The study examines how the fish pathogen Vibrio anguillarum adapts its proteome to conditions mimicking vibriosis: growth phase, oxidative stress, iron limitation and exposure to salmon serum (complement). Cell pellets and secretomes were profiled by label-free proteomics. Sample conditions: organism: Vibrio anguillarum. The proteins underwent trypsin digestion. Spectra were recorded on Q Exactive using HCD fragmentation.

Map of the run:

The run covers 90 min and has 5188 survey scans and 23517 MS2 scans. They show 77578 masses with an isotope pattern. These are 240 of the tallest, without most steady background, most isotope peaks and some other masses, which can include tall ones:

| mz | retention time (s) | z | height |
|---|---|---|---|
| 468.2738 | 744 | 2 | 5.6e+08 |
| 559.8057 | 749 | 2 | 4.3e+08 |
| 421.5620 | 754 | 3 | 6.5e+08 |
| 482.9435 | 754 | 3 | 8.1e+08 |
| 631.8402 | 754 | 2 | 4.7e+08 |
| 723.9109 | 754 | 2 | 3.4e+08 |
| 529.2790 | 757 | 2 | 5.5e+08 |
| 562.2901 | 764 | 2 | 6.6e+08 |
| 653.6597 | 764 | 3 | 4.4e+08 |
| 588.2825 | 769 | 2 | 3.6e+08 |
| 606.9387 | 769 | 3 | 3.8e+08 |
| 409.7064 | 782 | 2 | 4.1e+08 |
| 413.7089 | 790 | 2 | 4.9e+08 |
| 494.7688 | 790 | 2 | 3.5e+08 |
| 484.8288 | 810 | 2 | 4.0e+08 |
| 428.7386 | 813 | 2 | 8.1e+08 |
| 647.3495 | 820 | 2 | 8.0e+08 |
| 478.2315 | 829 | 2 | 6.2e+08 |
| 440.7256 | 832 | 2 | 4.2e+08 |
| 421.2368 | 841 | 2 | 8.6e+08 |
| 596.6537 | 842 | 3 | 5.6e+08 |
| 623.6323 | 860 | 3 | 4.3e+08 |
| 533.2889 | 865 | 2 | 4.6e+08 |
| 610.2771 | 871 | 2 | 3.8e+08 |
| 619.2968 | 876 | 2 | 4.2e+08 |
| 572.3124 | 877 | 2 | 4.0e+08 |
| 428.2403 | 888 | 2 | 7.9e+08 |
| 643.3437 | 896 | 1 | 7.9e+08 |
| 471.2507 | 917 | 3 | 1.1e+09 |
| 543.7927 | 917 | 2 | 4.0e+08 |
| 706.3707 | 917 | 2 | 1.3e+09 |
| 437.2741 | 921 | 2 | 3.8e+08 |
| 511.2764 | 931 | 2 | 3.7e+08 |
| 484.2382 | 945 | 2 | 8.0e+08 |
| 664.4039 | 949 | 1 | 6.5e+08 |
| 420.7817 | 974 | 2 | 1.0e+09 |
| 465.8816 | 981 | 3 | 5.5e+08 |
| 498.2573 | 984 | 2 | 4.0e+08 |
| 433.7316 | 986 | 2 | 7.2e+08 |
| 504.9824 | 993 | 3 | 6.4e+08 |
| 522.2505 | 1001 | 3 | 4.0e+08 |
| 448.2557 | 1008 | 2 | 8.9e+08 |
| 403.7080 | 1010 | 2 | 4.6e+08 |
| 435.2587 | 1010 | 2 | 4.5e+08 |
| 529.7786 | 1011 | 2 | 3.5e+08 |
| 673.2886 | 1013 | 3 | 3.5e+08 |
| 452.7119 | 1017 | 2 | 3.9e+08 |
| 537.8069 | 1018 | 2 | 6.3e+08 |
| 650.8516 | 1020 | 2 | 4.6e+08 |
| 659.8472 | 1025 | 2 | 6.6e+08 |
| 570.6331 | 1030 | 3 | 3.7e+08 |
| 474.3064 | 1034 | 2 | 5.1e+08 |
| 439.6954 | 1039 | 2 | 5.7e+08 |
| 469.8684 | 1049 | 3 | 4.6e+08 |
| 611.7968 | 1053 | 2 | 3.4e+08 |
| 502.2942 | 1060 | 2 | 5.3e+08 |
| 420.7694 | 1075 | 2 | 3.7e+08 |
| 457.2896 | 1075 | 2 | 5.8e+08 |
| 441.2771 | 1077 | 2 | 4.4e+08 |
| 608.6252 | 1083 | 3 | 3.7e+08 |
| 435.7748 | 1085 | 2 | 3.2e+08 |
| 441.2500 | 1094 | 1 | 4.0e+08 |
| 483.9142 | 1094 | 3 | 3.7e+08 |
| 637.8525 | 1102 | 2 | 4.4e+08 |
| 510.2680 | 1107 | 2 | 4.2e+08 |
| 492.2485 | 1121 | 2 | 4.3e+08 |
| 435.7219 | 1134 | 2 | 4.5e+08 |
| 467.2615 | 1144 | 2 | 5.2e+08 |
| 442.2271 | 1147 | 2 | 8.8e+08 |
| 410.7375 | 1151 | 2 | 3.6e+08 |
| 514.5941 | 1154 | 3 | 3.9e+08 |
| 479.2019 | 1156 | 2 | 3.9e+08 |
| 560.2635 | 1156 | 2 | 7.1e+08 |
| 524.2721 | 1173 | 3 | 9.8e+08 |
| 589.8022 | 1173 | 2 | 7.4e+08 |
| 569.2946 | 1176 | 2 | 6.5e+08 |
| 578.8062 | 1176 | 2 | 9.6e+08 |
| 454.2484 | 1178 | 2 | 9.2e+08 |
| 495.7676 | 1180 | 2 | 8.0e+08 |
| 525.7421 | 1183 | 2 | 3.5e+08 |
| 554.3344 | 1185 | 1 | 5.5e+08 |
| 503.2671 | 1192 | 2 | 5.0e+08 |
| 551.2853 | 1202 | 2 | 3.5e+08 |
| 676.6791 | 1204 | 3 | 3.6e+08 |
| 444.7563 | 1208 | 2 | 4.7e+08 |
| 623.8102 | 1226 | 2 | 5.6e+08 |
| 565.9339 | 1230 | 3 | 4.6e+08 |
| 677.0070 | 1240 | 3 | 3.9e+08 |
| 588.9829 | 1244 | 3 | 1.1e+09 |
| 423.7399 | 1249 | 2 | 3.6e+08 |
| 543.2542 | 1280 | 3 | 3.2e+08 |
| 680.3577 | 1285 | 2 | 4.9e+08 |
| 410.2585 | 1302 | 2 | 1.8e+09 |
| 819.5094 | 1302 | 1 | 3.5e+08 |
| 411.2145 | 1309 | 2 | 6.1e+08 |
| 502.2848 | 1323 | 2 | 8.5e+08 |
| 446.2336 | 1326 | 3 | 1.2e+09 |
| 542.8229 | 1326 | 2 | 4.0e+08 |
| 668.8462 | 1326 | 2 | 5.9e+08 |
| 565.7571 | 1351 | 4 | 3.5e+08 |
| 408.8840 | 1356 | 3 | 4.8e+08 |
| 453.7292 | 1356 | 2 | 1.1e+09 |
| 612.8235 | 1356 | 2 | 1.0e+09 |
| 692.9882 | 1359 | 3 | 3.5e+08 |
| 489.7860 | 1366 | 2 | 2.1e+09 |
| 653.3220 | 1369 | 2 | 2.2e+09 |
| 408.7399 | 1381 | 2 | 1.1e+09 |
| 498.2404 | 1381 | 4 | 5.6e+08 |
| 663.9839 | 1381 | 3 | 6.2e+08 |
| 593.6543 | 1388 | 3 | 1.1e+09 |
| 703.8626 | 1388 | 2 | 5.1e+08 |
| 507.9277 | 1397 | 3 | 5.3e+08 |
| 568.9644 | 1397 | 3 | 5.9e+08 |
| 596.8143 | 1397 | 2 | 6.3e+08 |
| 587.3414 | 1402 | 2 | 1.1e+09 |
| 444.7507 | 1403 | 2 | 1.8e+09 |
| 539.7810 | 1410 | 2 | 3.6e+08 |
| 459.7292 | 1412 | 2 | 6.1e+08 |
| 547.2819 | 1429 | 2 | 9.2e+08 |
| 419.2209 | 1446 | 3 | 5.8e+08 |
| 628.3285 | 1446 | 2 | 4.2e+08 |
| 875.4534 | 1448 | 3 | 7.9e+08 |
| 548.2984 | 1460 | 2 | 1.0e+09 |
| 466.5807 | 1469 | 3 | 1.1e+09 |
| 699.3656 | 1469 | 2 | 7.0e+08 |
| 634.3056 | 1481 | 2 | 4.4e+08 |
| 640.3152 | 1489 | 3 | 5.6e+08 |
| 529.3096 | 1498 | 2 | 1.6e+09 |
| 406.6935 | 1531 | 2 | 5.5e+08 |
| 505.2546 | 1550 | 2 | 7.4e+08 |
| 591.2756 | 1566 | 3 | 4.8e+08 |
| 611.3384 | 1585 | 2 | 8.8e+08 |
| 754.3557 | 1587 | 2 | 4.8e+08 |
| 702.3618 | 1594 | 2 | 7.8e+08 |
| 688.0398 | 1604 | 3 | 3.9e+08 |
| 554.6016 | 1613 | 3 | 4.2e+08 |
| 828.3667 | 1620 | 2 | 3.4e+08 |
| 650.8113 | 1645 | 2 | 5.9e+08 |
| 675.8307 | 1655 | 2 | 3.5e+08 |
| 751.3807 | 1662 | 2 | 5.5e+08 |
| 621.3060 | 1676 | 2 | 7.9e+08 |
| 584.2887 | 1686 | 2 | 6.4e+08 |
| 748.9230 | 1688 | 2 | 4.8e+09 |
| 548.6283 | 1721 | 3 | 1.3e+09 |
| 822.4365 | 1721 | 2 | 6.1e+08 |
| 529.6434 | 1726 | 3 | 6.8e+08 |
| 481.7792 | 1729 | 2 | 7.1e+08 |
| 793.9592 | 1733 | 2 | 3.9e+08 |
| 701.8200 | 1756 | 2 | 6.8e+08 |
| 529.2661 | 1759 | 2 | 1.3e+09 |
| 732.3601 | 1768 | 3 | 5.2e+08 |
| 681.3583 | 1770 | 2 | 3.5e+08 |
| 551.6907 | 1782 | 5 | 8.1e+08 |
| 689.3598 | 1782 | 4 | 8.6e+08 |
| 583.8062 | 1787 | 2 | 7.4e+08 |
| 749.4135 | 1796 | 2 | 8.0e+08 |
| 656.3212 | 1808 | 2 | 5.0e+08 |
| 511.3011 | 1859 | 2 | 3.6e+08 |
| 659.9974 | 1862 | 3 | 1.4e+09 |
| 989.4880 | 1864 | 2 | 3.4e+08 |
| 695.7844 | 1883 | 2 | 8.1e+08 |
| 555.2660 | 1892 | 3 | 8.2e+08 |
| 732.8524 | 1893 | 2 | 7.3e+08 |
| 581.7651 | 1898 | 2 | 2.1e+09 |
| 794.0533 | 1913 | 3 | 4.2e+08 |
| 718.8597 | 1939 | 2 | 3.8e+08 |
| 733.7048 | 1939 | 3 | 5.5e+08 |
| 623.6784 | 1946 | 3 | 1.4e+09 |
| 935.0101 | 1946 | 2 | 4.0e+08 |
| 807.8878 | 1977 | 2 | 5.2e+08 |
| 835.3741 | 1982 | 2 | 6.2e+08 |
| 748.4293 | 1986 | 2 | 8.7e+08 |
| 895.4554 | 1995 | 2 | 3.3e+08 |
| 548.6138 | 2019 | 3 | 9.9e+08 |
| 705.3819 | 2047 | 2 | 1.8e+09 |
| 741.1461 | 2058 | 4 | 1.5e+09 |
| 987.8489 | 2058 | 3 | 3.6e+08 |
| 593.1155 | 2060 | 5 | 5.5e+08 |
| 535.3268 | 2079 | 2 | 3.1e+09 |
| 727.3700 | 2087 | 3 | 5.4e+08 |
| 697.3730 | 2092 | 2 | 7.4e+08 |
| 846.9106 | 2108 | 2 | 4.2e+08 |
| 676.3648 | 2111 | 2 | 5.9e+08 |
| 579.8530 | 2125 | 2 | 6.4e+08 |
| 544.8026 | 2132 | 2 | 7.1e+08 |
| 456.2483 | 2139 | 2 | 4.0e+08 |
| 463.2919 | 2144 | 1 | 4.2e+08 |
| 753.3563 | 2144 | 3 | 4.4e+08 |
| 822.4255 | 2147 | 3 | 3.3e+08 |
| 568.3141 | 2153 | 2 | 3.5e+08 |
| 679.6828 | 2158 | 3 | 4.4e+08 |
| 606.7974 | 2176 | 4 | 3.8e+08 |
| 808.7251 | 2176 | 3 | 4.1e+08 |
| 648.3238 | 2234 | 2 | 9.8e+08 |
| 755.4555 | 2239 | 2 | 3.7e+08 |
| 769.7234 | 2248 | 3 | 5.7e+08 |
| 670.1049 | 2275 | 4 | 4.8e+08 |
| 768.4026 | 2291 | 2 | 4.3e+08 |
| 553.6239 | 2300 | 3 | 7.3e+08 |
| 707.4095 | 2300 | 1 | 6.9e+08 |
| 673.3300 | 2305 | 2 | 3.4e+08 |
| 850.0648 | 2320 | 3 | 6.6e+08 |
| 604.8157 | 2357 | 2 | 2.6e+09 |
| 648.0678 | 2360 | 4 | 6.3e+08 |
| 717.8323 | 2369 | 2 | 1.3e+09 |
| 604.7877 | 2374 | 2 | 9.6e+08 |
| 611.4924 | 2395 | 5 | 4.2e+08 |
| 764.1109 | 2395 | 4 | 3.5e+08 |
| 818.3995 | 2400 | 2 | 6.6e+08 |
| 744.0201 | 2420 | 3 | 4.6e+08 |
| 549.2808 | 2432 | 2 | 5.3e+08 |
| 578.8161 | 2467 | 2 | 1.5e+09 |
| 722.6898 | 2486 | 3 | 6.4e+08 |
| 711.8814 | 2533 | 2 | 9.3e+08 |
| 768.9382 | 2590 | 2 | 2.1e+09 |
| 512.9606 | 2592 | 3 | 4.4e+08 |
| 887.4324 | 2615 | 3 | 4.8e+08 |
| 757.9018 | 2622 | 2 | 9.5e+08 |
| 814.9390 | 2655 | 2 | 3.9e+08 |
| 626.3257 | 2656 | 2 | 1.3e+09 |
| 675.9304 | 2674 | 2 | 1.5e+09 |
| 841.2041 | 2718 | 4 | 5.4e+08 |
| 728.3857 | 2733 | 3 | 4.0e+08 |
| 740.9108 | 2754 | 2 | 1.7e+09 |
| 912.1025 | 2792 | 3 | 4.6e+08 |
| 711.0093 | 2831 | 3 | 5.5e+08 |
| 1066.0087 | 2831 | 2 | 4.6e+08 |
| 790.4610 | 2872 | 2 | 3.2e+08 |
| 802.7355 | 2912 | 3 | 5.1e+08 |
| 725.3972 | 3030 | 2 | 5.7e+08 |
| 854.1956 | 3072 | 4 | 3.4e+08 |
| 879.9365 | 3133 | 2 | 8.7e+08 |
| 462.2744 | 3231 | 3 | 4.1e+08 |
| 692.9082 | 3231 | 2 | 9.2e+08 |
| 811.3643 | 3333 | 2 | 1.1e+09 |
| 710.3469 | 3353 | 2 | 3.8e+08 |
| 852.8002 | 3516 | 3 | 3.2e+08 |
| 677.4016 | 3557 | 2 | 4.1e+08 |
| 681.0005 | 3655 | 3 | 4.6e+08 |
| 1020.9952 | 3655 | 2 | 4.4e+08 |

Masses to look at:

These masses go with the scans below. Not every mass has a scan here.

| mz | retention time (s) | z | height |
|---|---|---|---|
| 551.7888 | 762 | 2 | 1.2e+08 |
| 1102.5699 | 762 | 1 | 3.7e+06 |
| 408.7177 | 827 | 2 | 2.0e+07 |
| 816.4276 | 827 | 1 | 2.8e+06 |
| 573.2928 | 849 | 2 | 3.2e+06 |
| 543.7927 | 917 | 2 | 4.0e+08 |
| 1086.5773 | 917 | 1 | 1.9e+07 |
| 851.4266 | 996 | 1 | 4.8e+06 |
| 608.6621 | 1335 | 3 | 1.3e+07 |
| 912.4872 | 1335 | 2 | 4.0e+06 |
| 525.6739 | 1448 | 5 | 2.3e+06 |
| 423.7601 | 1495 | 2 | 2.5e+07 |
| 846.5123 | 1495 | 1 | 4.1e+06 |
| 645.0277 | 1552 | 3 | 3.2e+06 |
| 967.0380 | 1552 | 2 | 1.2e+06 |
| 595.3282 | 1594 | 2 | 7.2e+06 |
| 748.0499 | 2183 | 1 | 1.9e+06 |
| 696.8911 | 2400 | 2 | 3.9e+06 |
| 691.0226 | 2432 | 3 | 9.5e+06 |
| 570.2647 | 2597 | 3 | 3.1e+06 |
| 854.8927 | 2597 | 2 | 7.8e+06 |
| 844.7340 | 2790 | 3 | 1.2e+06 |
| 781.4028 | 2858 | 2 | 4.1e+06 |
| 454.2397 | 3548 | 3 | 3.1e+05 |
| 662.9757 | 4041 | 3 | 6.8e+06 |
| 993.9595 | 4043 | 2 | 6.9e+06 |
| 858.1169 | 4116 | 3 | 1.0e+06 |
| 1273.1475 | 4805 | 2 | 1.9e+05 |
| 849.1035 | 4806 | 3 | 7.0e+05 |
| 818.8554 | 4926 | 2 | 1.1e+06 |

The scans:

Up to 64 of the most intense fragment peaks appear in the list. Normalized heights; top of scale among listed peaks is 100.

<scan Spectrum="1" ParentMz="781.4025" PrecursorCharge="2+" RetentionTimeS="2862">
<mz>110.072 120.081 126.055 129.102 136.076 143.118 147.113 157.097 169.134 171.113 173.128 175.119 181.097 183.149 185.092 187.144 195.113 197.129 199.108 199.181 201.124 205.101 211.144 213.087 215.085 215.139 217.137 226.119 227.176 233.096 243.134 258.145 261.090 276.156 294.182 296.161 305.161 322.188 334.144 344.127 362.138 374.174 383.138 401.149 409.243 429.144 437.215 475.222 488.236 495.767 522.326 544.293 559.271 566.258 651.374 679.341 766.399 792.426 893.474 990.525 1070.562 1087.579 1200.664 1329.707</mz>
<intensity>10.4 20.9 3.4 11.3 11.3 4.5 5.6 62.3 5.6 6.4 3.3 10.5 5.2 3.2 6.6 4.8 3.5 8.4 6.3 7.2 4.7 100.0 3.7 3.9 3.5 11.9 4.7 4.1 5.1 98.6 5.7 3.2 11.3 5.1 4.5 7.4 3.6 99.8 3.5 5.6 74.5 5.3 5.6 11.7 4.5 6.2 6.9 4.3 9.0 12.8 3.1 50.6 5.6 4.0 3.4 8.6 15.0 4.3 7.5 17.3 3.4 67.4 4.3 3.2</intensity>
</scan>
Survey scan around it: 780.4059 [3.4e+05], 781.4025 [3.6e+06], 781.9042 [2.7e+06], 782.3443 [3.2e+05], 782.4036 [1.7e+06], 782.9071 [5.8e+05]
Peptide: TMELPPTILEDFR
P(correct): 99%
Assigned peaks: 175.119 y1, 322.188 y2, 437.215 y3, 566.258 y4, 679.341 y5, 792.426 y6, 893.474 y7, 990.525 y8, 495.767 y8++, 1087.579 y9, 544.293 y9++, 1200.664 y10, 1329.707 y11, 233.096 b2, 362.138 b3, 475.222 b4, 305.161 y2-NH3, 1070.562 y9-NH3, 215.085 b2-H2O, 344.127 b3-H2O, 205.101 a2, 334.144 a3, 171.113 internal-PT-CO, 181.097 internal-PT-H2O, 183.149 internal-LP-CO, 187.144 internal-TI-CO, 195.113 internal-PP, 197.129 internal-TI-H2O, 199.108 internal-PT, 199.181 internal-IL-CO, 211.144 internal-LP, 215.139 internal-TI, 227.176 internal-IL, 243.134 internal-EL, 261.090 internal-ME, 296.161 internal-PPT, 374.174 internal-MEL, 409.243 internal-LPPT, 522.326 internal-PPTIL, 651.374 internal-PPTILE, 120.081 immonium F

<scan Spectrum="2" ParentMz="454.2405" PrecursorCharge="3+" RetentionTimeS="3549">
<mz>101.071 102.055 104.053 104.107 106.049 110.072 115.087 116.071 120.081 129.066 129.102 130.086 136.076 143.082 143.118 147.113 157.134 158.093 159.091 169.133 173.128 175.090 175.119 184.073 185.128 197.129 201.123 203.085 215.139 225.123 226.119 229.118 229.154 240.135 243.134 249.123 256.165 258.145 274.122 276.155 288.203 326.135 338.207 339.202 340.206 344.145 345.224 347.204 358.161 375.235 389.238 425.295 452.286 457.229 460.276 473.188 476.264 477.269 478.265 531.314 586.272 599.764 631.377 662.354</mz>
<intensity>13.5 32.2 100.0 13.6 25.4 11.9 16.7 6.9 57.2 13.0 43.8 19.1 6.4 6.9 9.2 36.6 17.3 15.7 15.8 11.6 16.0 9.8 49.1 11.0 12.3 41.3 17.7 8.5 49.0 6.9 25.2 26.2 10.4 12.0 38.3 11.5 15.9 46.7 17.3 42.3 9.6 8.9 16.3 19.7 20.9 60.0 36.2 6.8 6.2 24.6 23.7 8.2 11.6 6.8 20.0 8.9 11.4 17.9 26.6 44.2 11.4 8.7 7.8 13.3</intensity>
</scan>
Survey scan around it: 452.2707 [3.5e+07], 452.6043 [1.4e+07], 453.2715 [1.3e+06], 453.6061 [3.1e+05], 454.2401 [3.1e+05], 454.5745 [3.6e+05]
Peptide: EILDDLMAAIEK
P(correct): 99%
Assigned peaks: 147.113 y1, 276.155 y2, 389.238 y3, 460.276 y4, 531.314 y5, 662.354 y6, 243.134 b2, 586.272 b5, 129.102 y1-H2O, 130.086 y1-NH3, 258.145 y2-H2O, 225.123 b2-H2O, 338.207 b3-H2O, 102.055 a1, 215.139 a2, 256.165 internal-AAI, 274.122 internal-MAA, 344.145 internal-LDD, 457.229 internal-ILDD, 104.053 immonium M

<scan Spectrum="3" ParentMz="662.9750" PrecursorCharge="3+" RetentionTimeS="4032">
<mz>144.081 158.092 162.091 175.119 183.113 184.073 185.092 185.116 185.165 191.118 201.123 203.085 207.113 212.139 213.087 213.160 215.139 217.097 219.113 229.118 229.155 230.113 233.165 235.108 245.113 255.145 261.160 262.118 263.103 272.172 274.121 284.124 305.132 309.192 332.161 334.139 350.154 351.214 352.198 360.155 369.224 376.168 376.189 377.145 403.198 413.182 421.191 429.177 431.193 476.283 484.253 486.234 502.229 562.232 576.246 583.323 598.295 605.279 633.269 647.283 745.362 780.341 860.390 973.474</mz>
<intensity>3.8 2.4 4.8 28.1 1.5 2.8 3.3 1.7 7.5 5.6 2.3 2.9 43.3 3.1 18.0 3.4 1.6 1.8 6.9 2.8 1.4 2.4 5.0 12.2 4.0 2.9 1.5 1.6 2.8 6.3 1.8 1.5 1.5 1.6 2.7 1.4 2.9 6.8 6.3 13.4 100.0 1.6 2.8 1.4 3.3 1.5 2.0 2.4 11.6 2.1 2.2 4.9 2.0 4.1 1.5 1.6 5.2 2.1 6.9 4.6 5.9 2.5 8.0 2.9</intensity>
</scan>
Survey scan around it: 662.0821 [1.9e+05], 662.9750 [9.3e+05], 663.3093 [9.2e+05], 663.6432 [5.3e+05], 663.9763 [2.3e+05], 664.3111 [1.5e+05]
Peptide: SFPDFAMAFLDFNDPPR
P(correct): 99%
Assigned peaks: 175.119 y1, 272.172 y2, 369.224 y3, 185.116 y3++, 484.253 y4, 598.295 y5, 745.362 y6, 860.390 y7, 973.474 y8, 235.108 b2, 332.161 b3, 158.092 y1-NH3, 255.145 y2-NH3, 351.214 y3-H2O, 352.198 y3-NH3, 217.097 b2-H2O, 429.177 b4-H2O, 576.246 b5-H2O, 647.283 b6-H2O, 207.113 a2, 185.092 internal-PD-CO, 191.118 internal-FA-CO, 201.123 internal-LD-CO, 203.085 internal-AM, 213.087 internal-PD, 219.113 internal-FA, 229.118 internal-LD, 233.165 internal-FL-CO, 261.160 internal-FL, 262.118 internal-FN, 263.103 internal-DF, 274.121 internal-AMA, 334.139 internal-DFA, 350.154 internal-FAM, 360.155 internal-FPD, 376.189 internal-FLD, 377.145 internal-DFN, 421.191 internal-FAMA, 431.193 internal-PDFA, 562.232 internal-PDFAM, 633.269 internal-PDFAMA

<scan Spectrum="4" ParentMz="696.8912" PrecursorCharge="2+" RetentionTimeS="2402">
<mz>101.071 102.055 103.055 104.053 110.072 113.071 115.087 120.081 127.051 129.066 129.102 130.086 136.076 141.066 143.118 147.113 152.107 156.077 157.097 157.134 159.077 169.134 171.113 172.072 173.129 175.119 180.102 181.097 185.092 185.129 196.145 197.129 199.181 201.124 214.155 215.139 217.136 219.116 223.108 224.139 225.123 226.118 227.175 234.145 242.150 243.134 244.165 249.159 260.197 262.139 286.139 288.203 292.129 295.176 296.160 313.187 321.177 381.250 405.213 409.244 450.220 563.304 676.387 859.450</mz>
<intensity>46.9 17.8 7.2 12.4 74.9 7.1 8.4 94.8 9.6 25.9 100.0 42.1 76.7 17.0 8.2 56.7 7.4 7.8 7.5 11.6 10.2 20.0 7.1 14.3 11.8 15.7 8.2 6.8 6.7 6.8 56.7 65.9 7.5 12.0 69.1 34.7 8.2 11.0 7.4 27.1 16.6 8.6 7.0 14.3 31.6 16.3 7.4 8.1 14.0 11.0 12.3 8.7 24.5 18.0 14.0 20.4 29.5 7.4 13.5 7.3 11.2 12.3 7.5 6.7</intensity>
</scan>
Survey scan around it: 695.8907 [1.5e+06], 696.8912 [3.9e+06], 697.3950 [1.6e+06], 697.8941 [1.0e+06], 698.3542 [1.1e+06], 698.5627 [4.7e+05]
Peptide: QLALYQILESSK
P(correct): 99%
Assigned peaks: 147.113 y1, 234.145 y2, 321.177 y3, 450.220 y4, 563.304 y5, 676.387 y6, 242.150 b2, 313.187 b3, 129.102 y1-H2O, 130.086 y1-NH3, 224.139 b2-H2O, 225.123 b2-NH3, 295.176 b3-H2O, 296.160 b3-NH3, 409.244 b4-NH3, 101.071 a1, 214.155 a2, 405.213 internal-LYQ, 102.055 immonium E, 136.076 immonium Y

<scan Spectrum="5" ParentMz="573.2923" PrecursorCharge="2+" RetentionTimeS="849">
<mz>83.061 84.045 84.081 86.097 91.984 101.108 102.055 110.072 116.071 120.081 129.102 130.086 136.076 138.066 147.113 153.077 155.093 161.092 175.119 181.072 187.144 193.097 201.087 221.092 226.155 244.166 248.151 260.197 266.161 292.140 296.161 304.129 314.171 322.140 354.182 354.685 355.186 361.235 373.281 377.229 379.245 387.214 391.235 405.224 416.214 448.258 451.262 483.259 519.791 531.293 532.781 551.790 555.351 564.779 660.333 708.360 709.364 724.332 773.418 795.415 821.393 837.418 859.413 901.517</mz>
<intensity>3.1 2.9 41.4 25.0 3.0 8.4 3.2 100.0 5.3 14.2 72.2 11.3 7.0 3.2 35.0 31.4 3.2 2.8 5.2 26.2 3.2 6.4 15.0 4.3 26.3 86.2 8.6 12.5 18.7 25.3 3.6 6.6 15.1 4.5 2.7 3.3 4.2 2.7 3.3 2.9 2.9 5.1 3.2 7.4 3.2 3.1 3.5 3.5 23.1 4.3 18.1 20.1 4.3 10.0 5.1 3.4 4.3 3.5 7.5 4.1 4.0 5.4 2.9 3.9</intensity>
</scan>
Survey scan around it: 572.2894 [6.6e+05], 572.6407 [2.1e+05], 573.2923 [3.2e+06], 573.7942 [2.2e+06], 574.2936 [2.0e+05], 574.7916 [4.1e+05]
Peptide: (carb)-HKLEM(ox)GFPK
P(correct): 90%
Assigned peaks: 147.113 y1, 244.166 y2, 391.235 y3, 448.258 y4, 724.332 y6, 837.418 y7, 483.259 y8++, 181.072 b1, 129.102 y1-H2O, 130.086 y1-NH3, 226.155 y2-H2O, 531.293 y5-CH4SO, 660.333 y6-CH4SO, 773.418 y7-CH4SO, 901.517 y8-CH4SO, 451.262 y8-CH4SO++, 292.140 b2-NH3, 405.224 b3-NH3, 153.077 a1, 564.779 precursor-NH3++, 84.045 immonium E-H2O, 84.081 immonium K-NH3, 86.097 immonium L/I, 101.108 immonium K, 102.055 immonium E, 110.072 immonium H, 120.081 immonium F

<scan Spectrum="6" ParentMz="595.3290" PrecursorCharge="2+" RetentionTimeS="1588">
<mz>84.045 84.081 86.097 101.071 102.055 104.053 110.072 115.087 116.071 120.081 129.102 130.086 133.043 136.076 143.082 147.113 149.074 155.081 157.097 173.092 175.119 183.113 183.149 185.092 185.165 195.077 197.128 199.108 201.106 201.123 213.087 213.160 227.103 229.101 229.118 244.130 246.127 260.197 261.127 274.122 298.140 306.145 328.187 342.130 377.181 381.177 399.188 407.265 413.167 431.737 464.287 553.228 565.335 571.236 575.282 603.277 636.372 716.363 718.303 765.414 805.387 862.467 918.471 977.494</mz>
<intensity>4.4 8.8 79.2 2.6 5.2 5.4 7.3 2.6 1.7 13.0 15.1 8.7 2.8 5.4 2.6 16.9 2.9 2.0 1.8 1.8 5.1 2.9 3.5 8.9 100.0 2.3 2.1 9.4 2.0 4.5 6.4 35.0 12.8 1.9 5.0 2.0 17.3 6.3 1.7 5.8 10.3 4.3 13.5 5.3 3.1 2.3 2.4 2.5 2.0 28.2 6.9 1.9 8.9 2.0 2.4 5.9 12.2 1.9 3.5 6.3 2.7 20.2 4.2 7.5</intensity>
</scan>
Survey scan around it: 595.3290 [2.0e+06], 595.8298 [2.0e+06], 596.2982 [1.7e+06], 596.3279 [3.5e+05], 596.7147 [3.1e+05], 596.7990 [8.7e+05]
Peptide: VLDPEATGFIK
P(correct): 99%
Assigned peaks: 147.113 y1, 260.197 y2, 407.265 y3, 464.287 y4, 565.335 y5, 636.372 y6, 765.414 y7, 862.467 y8, 431.737 y8++, 977.494 y9, 213.160 b2, 328.187 b3, 129.102 y1-H2O, 130.086 y1-NH3, 185.165 a2, 155.081 internal-AT-H2O, 173.092 internal-AT, 185.092 internal-DP-CO, 199.108 internal-PE-CO, 201.123 internal-LD-CO, 213.087 internal-DP, 227.103 internal-PE, 229.118 internal-LD, 298.140 internal-PEA, 306.145 internal-TGF, 342.130 internal-DPE, 377.181 internal-ATGF, 399.188 internal-PEAT, 413.167 internal-DPEA, 603.277 internal-PEATGF, 84.045 immonium E-H2O, 84.081 immonium K-NH3, 86.097 immonium L/I, 102.055 immonium E, 120.081 immonium F

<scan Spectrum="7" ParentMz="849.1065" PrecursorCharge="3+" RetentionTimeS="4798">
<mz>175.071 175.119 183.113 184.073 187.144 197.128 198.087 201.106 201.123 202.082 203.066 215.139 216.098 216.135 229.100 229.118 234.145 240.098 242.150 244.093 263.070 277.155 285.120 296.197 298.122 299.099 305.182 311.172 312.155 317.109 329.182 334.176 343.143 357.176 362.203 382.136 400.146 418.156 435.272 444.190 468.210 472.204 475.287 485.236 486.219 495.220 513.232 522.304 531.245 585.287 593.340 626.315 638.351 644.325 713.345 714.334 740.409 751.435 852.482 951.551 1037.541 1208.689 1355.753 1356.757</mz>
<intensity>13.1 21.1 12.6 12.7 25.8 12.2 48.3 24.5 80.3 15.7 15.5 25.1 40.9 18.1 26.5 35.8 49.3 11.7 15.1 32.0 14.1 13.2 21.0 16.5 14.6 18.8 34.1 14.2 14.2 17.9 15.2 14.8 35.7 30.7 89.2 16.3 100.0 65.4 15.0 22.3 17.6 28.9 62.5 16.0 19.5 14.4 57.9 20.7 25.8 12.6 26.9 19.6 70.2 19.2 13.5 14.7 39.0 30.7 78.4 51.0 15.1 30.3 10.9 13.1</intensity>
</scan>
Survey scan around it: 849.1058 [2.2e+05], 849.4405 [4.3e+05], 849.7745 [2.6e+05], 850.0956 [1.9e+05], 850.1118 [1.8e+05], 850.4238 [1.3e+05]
Peptide: DSNTLLSPM(ox)NTFGSLVTLYLGASK
P(correct): 90%
Assigned peaks: 234.145 y2, 305.182 y3, 362.203 y4, 475.287 y5, 638.351 y6, 751.435 y7, 852.482 y8, 951.551 y9, 1208.689 y12, 1355.753 y13, 203.066 b2, 317.109 b3, 418.156 b4, 531.245 b5, 644.325 b6, 216.135 y2-H2O, 299.099 b3-H2O, 400.146 b4-H2O, 513.232 b5-H2O, 626.315 b6-H2O, 713.345 b7-H2O, 714.334 b7-NH3, 175.071 a2, 183.113 internal-LS-H2O, 184.073 internal-SN-H2O, 187.144 internal-TL-CO, 197.128 internal-TL-H2O, 198.087 internal-NT-H2O, 201.123 internal-LS, 202.082 internal-SN, 215.139 internal-TL, 216.098 internal-NT, 242.150 internal-LGA, 277.155 internal-LY, 311.172 internal-NTL-H2O, 329.182 internal-NTL, 334.176 internal-YLG, 1356.757 y13 iso1

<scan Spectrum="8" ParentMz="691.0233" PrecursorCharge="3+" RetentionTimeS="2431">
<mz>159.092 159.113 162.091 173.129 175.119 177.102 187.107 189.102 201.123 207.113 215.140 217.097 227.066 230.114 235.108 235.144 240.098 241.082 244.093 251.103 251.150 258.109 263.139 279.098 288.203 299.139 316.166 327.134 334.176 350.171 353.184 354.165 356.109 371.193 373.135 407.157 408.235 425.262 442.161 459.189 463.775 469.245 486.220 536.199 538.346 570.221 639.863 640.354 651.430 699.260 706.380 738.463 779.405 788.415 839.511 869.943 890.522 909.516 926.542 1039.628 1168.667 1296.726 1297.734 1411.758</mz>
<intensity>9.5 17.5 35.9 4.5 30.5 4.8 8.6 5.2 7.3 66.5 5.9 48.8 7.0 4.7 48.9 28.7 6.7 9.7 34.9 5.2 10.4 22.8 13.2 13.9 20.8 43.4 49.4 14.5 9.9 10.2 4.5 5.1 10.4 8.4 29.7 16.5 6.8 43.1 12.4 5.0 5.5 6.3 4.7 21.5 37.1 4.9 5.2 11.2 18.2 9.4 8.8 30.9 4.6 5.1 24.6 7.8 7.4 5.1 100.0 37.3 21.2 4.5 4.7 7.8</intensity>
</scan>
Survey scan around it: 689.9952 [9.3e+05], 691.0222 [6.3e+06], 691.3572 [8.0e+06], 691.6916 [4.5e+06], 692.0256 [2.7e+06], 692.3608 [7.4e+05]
Peptide: FSVYYDQEISTSILHLR
P(correct): 99%
Assigned peaks: 175.119 y1, 288.203 y2, 425.262 y3, 538.346 y4, 651.430 y5, 738.463 y6, 839.511 y7, 926.542 y8, 463.775 y8++, 1039.628 y9, 1168.667 y10, 1296.726 y11, 1411.758 y12, 706.380 y12++, 235.108 b2, 334.176 b3, 408.235 y3-NH3, 909.516 y8-NH3, 639.863 y11-H2O++, 640.354 y11-NH3++, 779.405 y13-NH3++, 217.097 b2-H2O, 316.166 b3-H2O, 207.113 a2, 159.113 internal-SV-CO, 173.129 internal-IS-CO, 187.107 internal-SV, 201.123 internal-IS, 230.114 internal-QE-CO, 235.144 internal-VY-CO, 240.098 internal-QE-H2O, 244.093 internal-DQ, 251.103 internal-YD-CO, 251.150 internal-LH, 258.109 internal-QE, 263.139 internal-VY, 279.098 internal-YD, 299.139 internal-YY-CO, 327.134 internal-YY, 350.171 internal-SVY, 353.184 internal-QEI-H2O, 371.193 internal-QEI, 373.135 internal-DQE, 407.157 internal-YDQ, 442.161 internal-YYD, 486.220 internal-DQEI, 536.199 internal-YDQE, 570.221 internal-YYDQ, 1297.734 y11 iso1

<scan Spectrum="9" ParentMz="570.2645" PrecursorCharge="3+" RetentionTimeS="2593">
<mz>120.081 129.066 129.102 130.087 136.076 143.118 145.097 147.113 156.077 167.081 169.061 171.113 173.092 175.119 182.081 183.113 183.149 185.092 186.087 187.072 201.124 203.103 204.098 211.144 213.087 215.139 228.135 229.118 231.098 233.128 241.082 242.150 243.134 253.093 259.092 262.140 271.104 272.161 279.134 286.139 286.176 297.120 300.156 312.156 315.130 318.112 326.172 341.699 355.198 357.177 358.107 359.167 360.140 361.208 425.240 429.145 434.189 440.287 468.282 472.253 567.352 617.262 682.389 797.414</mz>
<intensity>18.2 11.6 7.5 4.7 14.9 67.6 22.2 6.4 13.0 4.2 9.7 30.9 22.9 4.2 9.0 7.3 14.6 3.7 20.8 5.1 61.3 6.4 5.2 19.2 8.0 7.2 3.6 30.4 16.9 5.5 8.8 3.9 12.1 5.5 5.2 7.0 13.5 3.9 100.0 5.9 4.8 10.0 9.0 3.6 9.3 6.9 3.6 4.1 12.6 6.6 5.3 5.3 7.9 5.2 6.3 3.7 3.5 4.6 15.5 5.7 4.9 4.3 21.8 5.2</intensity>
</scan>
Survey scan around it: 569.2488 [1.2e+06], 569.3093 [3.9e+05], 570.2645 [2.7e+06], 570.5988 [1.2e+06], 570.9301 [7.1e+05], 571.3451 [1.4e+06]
Peptide: GLEMDAVAVTEEGQPY
P(correct): 45%
Next best: none of these [55%]
Assigned peaks: 182.081 y1, 279.134 y2, 171.113 b2, 300.156 b3, 617.262 b6, 143.118 a2, 272.161 a3, 242.150 internal-AVA, 286.139 internal-DAV, 297.120 internal-EGQ-H2O, 315.130 internal-EGQ, 318.112 internal-MDA, 357.177 internal-DAVA, 360.140 internal-TEE, 136.076 immonium Y

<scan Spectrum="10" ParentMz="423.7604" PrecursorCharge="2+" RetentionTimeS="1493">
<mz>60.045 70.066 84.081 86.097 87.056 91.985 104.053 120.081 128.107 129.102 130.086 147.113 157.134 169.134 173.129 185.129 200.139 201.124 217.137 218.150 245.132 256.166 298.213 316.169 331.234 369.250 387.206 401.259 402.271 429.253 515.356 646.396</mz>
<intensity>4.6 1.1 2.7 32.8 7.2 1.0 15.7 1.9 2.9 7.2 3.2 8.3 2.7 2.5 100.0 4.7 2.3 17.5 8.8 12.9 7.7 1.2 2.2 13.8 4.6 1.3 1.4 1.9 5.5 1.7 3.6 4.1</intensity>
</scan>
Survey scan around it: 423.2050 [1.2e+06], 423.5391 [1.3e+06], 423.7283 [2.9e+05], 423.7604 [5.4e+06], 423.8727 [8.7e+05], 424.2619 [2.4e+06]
Peptide: SLMLAIAK
P(correct): 99%
Assigned peaks: 147.113 y1, 218.150 y2, 331.234 y3, 402.271 y4, 515.356 y5, 646.396 y6, 201.124 b2, 129.102 y1-H2O, 130.086 y1-NH3, 200.139 y2-H2O, 60.045 a1, 173.129 a2, 157.134 internal-LA-CO, 185.129 internal-LA, 217.137 internal-LM-CO, 245.132 internal-LM, 256.166 internal-AIA, 298.213 internal-LAI, 316.169 internal-MLA, 369.250 internal-LAIA, 429.253 internal-LMLA, 84.081 immonium K-NH3, 86.097 immonium L/I, 104.053 immonium M

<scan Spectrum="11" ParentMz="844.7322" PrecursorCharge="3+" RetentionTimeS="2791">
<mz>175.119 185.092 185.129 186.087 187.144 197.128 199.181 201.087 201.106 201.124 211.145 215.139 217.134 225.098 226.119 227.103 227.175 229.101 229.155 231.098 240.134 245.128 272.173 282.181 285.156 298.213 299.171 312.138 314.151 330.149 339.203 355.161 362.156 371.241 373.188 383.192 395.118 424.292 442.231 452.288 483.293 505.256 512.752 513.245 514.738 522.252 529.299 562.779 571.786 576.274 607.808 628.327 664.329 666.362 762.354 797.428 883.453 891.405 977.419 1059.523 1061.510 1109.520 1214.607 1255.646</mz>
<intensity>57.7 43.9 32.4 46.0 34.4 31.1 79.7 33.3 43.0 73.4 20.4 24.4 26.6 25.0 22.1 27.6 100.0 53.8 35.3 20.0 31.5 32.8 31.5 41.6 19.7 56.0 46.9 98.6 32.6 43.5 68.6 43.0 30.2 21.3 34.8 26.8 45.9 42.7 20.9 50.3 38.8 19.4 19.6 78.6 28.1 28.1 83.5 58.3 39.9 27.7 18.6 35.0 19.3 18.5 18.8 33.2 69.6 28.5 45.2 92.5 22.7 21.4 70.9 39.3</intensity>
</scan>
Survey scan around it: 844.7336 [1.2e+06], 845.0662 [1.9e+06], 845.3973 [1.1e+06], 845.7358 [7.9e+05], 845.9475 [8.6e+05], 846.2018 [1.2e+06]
Peptide: SLNPPMFSSPFHMPSIWGQSER
P(correct): 90%
Assigned peaks: 175.119 y1, 576.274 y5, 762.354 y6, 1059.523 y9, 1109.520 y19++, 201.124 b2, 373.188 y3-H2O

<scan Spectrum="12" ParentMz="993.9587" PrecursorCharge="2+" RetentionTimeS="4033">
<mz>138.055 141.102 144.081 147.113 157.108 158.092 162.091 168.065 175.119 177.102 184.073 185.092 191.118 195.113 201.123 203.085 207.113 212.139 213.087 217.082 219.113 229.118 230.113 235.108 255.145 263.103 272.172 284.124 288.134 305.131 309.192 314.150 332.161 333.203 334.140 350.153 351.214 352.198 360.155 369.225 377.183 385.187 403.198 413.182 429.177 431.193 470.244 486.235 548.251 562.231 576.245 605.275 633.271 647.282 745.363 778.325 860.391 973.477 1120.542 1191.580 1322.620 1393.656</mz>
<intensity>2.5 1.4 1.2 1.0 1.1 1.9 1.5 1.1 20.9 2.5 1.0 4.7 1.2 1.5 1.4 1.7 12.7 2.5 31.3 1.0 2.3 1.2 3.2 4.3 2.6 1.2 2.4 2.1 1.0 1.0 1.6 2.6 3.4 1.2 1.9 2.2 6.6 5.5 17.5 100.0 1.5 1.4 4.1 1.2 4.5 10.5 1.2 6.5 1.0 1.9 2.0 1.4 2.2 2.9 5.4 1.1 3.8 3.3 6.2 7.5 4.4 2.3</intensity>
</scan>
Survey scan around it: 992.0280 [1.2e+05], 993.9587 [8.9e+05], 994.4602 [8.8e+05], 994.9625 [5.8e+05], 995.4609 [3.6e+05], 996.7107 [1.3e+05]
The same neutral mass as scan 3, at another charge and at about the same time. Shared peaks include scan 3's b2, b3, y1, y2, y3, y6, y7 and y8.
Peptide: SFPDFAMAFLDFNDPPR
P(correct): 99%
Assigned peaks: 175.119 y1, 272.172 y2, 369.225 y3, 745.363 y6, 860.391 y7, 973.477 y8, 1120.542 y9, 1191.580 y10, 1322.620 y11, 1393.656 y12, 235.108 b2, 332.161 b3, 157.108 y1-H2O, 158.092 y1-NH3, 255.145 y2-NH3, 351.214 y3-H2O, 352.198 y3-NH3, 314.150 b3-H2O, 429.177 b4-H2O, 576.245 b5-H2O, 647.282 b6-H2O, 778.325 b7-H2O, 207.113 a2, 185.092 internal-PD-CO, 191.118 internal-FA-CO, 195.113 internal-PP, 201.123 internal-LD-CO, 203.085 internal-AM, 213.087 internal-PD, 219.113 internal-FA, 229.118 internal-LD, 263.103 internal-DF, 334.140 internal-DFA, 350.153 internal-FAM, 360.155 internal-FPD, 431.193 internal-PDFA, 562.231 internal-PDFAM, 633.271 internal-PDFAMA

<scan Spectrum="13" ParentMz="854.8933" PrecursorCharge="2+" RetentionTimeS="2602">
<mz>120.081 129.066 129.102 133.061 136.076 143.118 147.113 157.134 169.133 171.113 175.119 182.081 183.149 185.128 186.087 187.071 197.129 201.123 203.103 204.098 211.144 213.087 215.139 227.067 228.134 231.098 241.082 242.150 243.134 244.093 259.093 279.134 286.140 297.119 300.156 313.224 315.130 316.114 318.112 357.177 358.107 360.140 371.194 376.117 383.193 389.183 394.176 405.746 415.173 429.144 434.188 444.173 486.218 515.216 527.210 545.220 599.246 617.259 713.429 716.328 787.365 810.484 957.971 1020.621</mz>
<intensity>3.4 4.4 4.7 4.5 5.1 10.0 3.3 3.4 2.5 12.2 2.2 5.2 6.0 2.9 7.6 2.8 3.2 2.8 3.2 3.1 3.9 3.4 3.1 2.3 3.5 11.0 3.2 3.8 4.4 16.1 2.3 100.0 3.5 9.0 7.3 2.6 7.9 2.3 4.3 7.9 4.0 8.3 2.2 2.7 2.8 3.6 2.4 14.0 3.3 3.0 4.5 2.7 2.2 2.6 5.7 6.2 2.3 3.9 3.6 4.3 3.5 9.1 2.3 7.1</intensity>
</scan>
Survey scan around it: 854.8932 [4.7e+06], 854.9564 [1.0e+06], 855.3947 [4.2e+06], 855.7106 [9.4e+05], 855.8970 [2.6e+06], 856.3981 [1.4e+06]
Peptide: GLEMDAVAVTEEGQPY
P(correct): 90%
Assigned peaks: 182.081 y1, 279.134 y2, 171.113 b2, 300.156 b3, 617.259 b6, 716.328 b7, 787.365 b8, 389.183 y3-H2O, 599.246 b6-H2O, 143.118 a2, 242.150 internal-AVA, 286.140 internal-DAV, 297.119 internal-EGQ-H2O, 315.130 internal-EGQ, 316.114 internal-EEG, 318.112 internal-MDA, 357.177 internal-DAVA, 358.107 internal-EMD-H2O, 360.140 internal-TEE, 376.117 internal-EMD, 444.173 internal-EEGQ, 136.076 immonium Y

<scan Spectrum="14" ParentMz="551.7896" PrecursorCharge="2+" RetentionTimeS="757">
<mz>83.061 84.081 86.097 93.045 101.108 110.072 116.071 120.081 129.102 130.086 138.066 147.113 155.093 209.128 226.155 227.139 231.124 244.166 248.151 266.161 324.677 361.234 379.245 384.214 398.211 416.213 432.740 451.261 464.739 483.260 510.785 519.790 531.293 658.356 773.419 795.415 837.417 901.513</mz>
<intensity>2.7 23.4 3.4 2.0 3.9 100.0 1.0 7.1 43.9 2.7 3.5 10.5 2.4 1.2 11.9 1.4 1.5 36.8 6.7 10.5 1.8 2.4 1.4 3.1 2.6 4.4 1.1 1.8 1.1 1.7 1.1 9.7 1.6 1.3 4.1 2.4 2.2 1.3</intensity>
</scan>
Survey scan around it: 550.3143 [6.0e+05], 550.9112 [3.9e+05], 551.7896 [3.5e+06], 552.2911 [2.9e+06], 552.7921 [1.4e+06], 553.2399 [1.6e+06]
Compared with scan 5, this peptide measures about 43.01 Da lighter. The peaks in common include scan 5's y1, y2, y7 and y8++.
Peptide: HKLEM(ox)GFPK
P(correct): 99%
Assigned peaks: 147.113 y1, 244.166 y2, 837.417 y7, 483.260 y8++, 266.161 b2, 379.245 b3, 129.102 y1-H2O, 130.086 y1-NH3, 226.155 y2-H2O, 227.139 y2-NH3, 531.293 y5-CH4SO, 773.419 y7-CH4SO, 901.513 y8-CH4SO, 451.261 y8-CH4SO++, 248.151 b2-H2O, 361.234 b3-H2O, 795.415 b7-CH4SO, 519.790 precursor-CH4SO++, 84.081 immonium K-NH3, 86.097 immonium L/I, 101.108 immonium K, 110.072 immonium H, 120.081 immonium F

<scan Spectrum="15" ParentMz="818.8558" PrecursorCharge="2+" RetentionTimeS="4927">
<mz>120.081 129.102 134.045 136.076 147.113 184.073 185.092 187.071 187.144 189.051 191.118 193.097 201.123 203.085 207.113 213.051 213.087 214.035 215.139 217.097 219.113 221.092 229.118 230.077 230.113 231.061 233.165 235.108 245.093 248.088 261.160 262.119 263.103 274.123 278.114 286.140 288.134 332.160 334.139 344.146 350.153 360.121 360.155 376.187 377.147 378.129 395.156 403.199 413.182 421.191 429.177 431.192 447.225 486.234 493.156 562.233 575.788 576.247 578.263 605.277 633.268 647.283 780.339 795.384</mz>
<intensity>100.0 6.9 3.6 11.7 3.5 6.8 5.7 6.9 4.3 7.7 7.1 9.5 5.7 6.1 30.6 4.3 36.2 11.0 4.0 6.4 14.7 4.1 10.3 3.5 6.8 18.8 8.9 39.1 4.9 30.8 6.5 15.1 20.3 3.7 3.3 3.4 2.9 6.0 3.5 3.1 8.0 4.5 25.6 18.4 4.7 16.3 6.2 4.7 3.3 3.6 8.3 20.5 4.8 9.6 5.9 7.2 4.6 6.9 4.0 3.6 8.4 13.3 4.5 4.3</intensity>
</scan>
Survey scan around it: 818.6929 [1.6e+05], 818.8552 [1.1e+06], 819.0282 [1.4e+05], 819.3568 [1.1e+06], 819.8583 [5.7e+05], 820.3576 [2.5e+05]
Relative to scan 12, the neutral mass is about 350.21 Da lighter. Recurring here: scan 12's b2 and b3. Moved by the same mass: that scan's y6 to 395.156 (y3 here).
Peptide: SFPDFAMAFLDFND
P(correct): 75%
Next best: none of these [25%]
Assigned peaks: 134.045 y1, 248.088 y2, 395.156 y3, 235.108 b2, 332.160 b3, 230.077 y2-H2O, 231.061 y2-NH3, 377.147 y3-H2O, 378.129 y3-NH3, 493.156 y4-NH3, 217.097 b2-H2O, 429.177 b4-H2O, 576.247 b5-H2O, 647.283 b6-H2O, 207.113 a2, 185.092 internal-PD-CO, 191.118 internal-FA-CO, 201.123 internal-LD-CO, 203.085 internal-AM, 213.087 internal-PD, 219.113 internal-FA, 229.118 internal-LD, 233.165 internal-FL-CO, 261.160 internal-FL, 262.119 internal-FN, 263.103 internal-DF, 274.123 internal-AMA, 334.139 internal-DFA, 350.153 internal-FAM, 360.155 internal-FPD, 376.187 internal-FLD, 421.191 internal-FAMA, 431.192 internal-PDFA, 447.225 internal-AFLD, 562.233 internal-PDFAM, 633.268 internal-PDFAMA, 120.081 immonium F

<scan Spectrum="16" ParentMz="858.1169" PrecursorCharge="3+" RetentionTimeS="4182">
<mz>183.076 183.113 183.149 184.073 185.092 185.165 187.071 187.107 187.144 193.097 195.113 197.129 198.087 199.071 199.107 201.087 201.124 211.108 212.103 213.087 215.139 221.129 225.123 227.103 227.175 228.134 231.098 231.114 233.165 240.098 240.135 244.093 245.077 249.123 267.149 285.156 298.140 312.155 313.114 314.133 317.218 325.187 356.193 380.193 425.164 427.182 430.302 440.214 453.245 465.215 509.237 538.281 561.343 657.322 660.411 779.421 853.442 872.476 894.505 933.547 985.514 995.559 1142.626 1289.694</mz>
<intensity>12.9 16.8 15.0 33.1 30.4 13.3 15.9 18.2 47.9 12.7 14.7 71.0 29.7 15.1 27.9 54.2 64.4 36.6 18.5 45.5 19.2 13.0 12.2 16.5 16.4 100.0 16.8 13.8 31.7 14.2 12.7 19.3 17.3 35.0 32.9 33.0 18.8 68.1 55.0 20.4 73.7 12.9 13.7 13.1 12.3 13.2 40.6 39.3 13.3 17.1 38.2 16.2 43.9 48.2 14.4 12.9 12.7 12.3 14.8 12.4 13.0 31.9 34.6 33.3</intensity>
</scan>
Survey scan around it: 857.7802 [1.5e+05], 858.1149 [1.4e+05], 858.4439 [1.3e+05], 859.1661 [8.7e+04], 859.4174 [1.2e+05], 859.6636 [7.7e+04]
Peptide: unidentified
Some peaks fit a peptide that may have been co-isolated: VQGASVDPVDQSVFFTSFVMIGIK, 3+, precursor 857.78. Ions: 228.134 b2, 285.156 b3, 317.218 y3, 356.193 b4, 430.302 y4, 561.343 y5, 657.322 b7, 660.411 y6, 853.442 b9, 995.559 y9, 1142.626 y10, 1289.694 y11

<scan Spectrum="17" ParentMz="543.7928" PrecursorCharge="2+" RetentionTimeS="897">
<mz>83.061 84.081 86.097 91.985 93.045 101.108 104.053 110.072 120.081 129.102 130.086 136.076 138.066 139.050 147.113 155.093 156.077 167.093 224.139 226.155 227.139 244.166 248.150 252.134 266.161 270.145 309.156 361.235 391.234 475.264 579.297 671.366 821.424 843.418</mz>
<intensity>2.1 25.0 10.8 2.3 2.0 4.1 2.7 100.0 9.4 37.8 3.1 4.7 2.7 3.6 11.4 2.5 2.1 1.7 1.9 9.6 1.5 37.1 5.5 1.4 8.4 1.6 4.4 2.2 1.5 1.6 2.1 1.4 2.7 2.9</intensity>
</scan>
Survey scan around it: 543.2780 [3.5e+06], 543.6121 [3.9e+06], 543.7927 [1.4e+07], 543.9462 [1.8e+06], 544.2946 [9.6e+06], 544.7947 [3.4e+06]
Relative to scan 14, the neutral mass is about 15.99 Da lighter. Shared peaks include that scan's b2, y1 and y2. Moved by the same mass, divided by the ion's charge: that scan's y7 to 821.424, y8++ to 475.264.
Peptide: HKLEMGFPK
P(correct): 99%
Assigned peaks: 147.113 y1, 244.166 y2, 391.234 y3, 579.297 y5, 821.424 y7, 475.264 y8++, 266.161 b2, 843.418 b7, 129.102 y1-H2O, 130.086 y1-NH3, 226.155 y2-H2O, 227.139 y2-NH3, 248.150 b2-H2O, 361.235 b3-H2O, 84.081 immonium K-NH3, 86.097 immonium L/I, 101.108 immonium K, 104.053 immonium M, 110.072 immonium H, 120.081 immonium F

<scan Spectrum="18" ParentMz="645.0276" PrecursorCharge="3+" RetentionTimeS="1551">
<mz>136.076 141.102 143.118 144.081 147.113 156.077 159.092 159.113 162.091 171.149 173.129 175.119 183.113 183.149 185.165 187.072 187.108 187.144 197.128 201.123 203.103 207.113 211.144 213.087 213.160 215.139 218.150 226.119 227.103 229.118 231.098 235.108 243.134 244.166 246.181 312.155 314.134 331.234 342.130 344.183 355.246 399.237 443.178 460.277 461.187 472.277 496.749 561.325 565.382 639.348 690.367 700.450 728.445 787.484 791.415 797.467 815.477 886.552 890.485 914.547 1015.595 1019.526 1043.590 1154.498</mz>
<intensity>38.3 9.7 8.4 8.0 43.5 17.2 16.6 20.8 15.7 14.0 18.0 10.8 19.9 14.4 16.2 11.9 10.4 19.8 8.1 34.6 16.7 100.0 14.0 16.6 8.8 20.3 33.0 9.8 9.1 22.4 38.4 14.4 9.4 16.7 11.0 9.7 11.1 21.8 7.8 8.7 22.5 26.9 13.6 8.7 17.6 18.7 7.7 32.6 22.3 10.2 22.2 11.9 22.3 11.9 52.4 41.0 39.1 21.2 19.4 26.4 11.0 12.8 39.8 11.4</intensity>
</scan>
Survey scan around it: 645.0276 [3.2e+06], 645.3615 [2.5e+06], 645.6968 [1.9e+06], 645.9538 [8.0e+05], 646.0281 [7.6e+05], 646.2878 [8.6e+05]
Peptide: VVRPLYSVEVTETEIAK
P(correct): 99%
Assigned peaks: 147.113 y1, 218.150 y2, 331.234 y3, 460.277 y4, 561.325 y5, 690.367 y6, 791.415 y7, 890.485 y8, 1019.526 y9, 355.246 b3, 565.382 b5, 728.445 b6, 815.477 b7, 914.547 b8, 1043.590 b9, 201.123 y2-NH3, 797.467 b7-H2O, 399.237 b7-H2O++, 171.149 a2, 700.450 a6, 787.484 a7, 886.552 a8, 1015.595 a9, 639.348 precursor-NH3+++, 159.113 internal-SV-CO, 183.149 internal-PL-CO, 187.108 internal-SV, 203.103 internal-TE-CO, 211.144 internal-PL, 213.087 internal-TE-H2O, 215.139 internal-EI-CO, 229.118 internal-VE, 231.098 internal-TE, 243.134 internal-EI, 344.183 internal-TEI, 461.187 internal-TETE, 136.076 immonium Y

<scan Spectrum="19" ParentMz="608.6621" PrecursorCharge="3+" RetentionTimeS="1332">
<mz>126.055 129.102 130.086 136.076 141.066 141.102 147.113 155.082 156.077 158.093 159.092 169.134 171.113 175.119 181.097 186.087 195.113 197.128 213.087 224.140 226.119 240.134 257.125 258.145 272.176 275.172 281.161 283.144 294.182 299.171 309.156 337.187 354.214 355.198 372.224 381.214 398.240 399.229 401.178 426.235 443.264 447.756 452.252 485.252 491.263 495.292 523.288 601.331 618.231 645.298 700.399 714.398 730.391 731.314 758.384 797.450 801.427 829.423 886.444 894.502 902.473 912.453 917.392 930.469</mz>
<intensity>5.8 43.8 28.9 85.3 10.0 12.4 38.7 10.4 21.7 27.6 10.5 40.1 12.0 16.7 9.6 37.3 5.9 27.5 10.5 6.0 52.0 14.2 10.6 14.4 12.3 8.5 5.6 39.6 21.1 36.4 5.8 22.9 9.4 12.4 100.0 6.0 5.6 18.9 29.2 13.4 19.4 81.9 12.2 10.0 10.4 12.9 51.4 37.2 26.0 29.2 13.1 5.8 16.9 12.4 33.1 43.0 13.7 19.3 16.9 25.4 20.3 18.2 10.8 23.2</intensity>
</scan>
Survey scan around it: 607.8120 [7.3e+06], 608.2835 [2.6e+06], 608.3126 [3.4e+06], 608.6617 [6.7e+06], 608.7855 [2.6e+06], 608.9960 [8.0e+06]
Peptide: DERPFIATPPVSAAPQK
P(correct): 99%
Assigned peaks: 147.113 y1, 275.172 y2, 372.224 y3, 443.264 y4, 601.331 y6, 700.399 y7, 797.450 y8, 399.229 y8++, 894.502 y9, 447.756 y9++, 401.178 b3, 645.298 b5, 758.384 b6, 829.423 b7, 930.469 b8, 129.102 y1-H2O, 130.086 y1-NH3, 258.145 y2-NH3, 354.214 y3-H2O, 355.198 y3-NH3, 426.235 y4-NH3, 912.453 b8-H2O, 730.391 a6, 801.427 a7, 902.473 a8, 169.134 internal-PV-CO, 195.113 internal-PP, 197.128 internal-PV, 226.119 internal-PQ, 240.134 internal-AAP, 294.182 internal-PPV, 381.214 internal-PPVS, 452.252 internal-PPVSA, 523.288 internal-PPVSAA

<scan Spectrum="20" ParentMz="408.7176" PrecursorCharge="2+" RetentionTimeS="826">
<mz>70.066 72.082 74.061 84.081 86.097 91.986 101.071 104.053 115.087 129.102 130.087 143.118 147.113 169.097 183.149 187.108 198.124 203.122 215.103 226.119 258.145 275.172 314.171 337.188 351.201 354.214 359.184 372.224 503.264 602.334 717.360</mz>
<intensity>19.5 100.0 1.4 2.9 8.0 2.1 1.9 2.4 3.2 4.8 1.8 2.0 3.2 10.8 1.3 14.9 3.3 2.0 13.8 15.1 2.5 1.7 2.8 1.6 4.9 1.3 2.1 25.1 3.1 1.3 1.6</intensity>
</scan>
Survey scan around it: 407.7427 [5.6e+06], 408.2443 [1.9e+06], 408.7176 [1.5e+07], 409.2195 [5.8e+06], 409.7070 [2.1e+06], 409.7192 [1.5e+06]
Peptide: VDVMPQK
P(correct): 99%
Assigned peaks: 147.113 y1, 275.172 y2, 372.224 y3, 503.264 y4, 602.334 y5, 717.360 y6, 359.184 y6++, 215.103 b2, 314.171 b3, 129.102 y1-H2O, 130.087 y1-NH3, 258.145 y2-NH3, 354.214 y3-H2O, 187.108 a2, 198.124 internal-PQ-CO, 226.119 internal-PQ, 70.066 immonium P, 72.082 immonium V, 84.081 immonium K-NH3, 101.071 immonium Q, 104.053 immonium M

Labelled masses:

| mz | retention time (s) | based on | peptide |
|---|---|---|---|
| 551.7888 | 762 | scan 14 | HKLEM(ox)GFPK |
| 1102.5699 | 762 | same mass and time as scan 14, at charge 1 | HKLEM(ox)GFPK |
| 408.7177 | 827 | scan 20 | VDVMPQK |
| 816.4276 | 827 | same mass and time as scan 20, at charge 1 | VDVMPQK |
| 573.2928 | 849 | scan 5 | (carb)-HKLEM(ox)GFPK |
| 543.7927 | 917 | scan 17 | HKLEMGFPK |
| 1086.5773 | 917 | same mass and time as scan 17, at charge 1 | HKLEMGFPK |
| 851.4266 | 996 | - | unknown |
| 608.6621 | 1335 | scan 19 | DERPFIATPPVSAAPQK |
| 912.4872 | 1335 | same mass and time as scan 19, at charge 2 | DERPFIATPPVSAAPQK |
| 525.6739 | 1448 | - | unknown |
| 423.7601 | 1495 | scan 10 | SLMLAIAK |
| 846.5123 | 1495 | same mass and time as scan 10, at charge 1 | SLMLAIAK |
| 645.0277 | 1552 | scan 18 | VVRPLYSVEVTETEIAK |
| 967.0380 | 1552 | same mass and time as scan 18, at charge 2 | VVRPLYSVEVTETEIAK |
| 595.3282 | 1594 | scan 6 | VLDPEATGFIK |
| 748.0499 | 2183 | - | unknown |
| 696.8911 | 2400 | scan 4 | QLALYQILESSK |
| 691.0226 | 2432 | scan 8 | FSVYYDQEISTSILHLR |
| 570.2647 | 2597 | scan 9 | GLEMDAVAVTEEGQPY (only a guess) |
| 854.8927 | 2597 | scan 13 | GLEMDAVAVTEEGQPY |
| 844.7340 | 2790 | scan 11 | SLNPPMFSSPFHMPSIWGQSER |
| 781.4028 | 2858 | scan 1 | TMELPPTILEDFR |
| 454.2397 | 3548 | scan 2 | EILDDLMAAIEK |
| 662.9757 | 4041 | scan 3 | SFPDFAMAFLDFNDPPR |
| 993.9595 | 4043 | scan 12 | SFPDFAMAFLDFNDPPR |
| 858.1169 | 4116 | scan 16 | unknown |
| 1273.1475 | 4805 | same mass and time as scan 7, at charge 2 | DSNTLLSPM(ox)NTFGSLVTLYLGASK |
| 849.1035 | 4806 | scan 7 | DSNTLLSPM(ox)NTFGSLVTLYLGASK |
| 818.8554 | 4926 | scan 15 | SFPDFAMAFLDFND (uncertain) |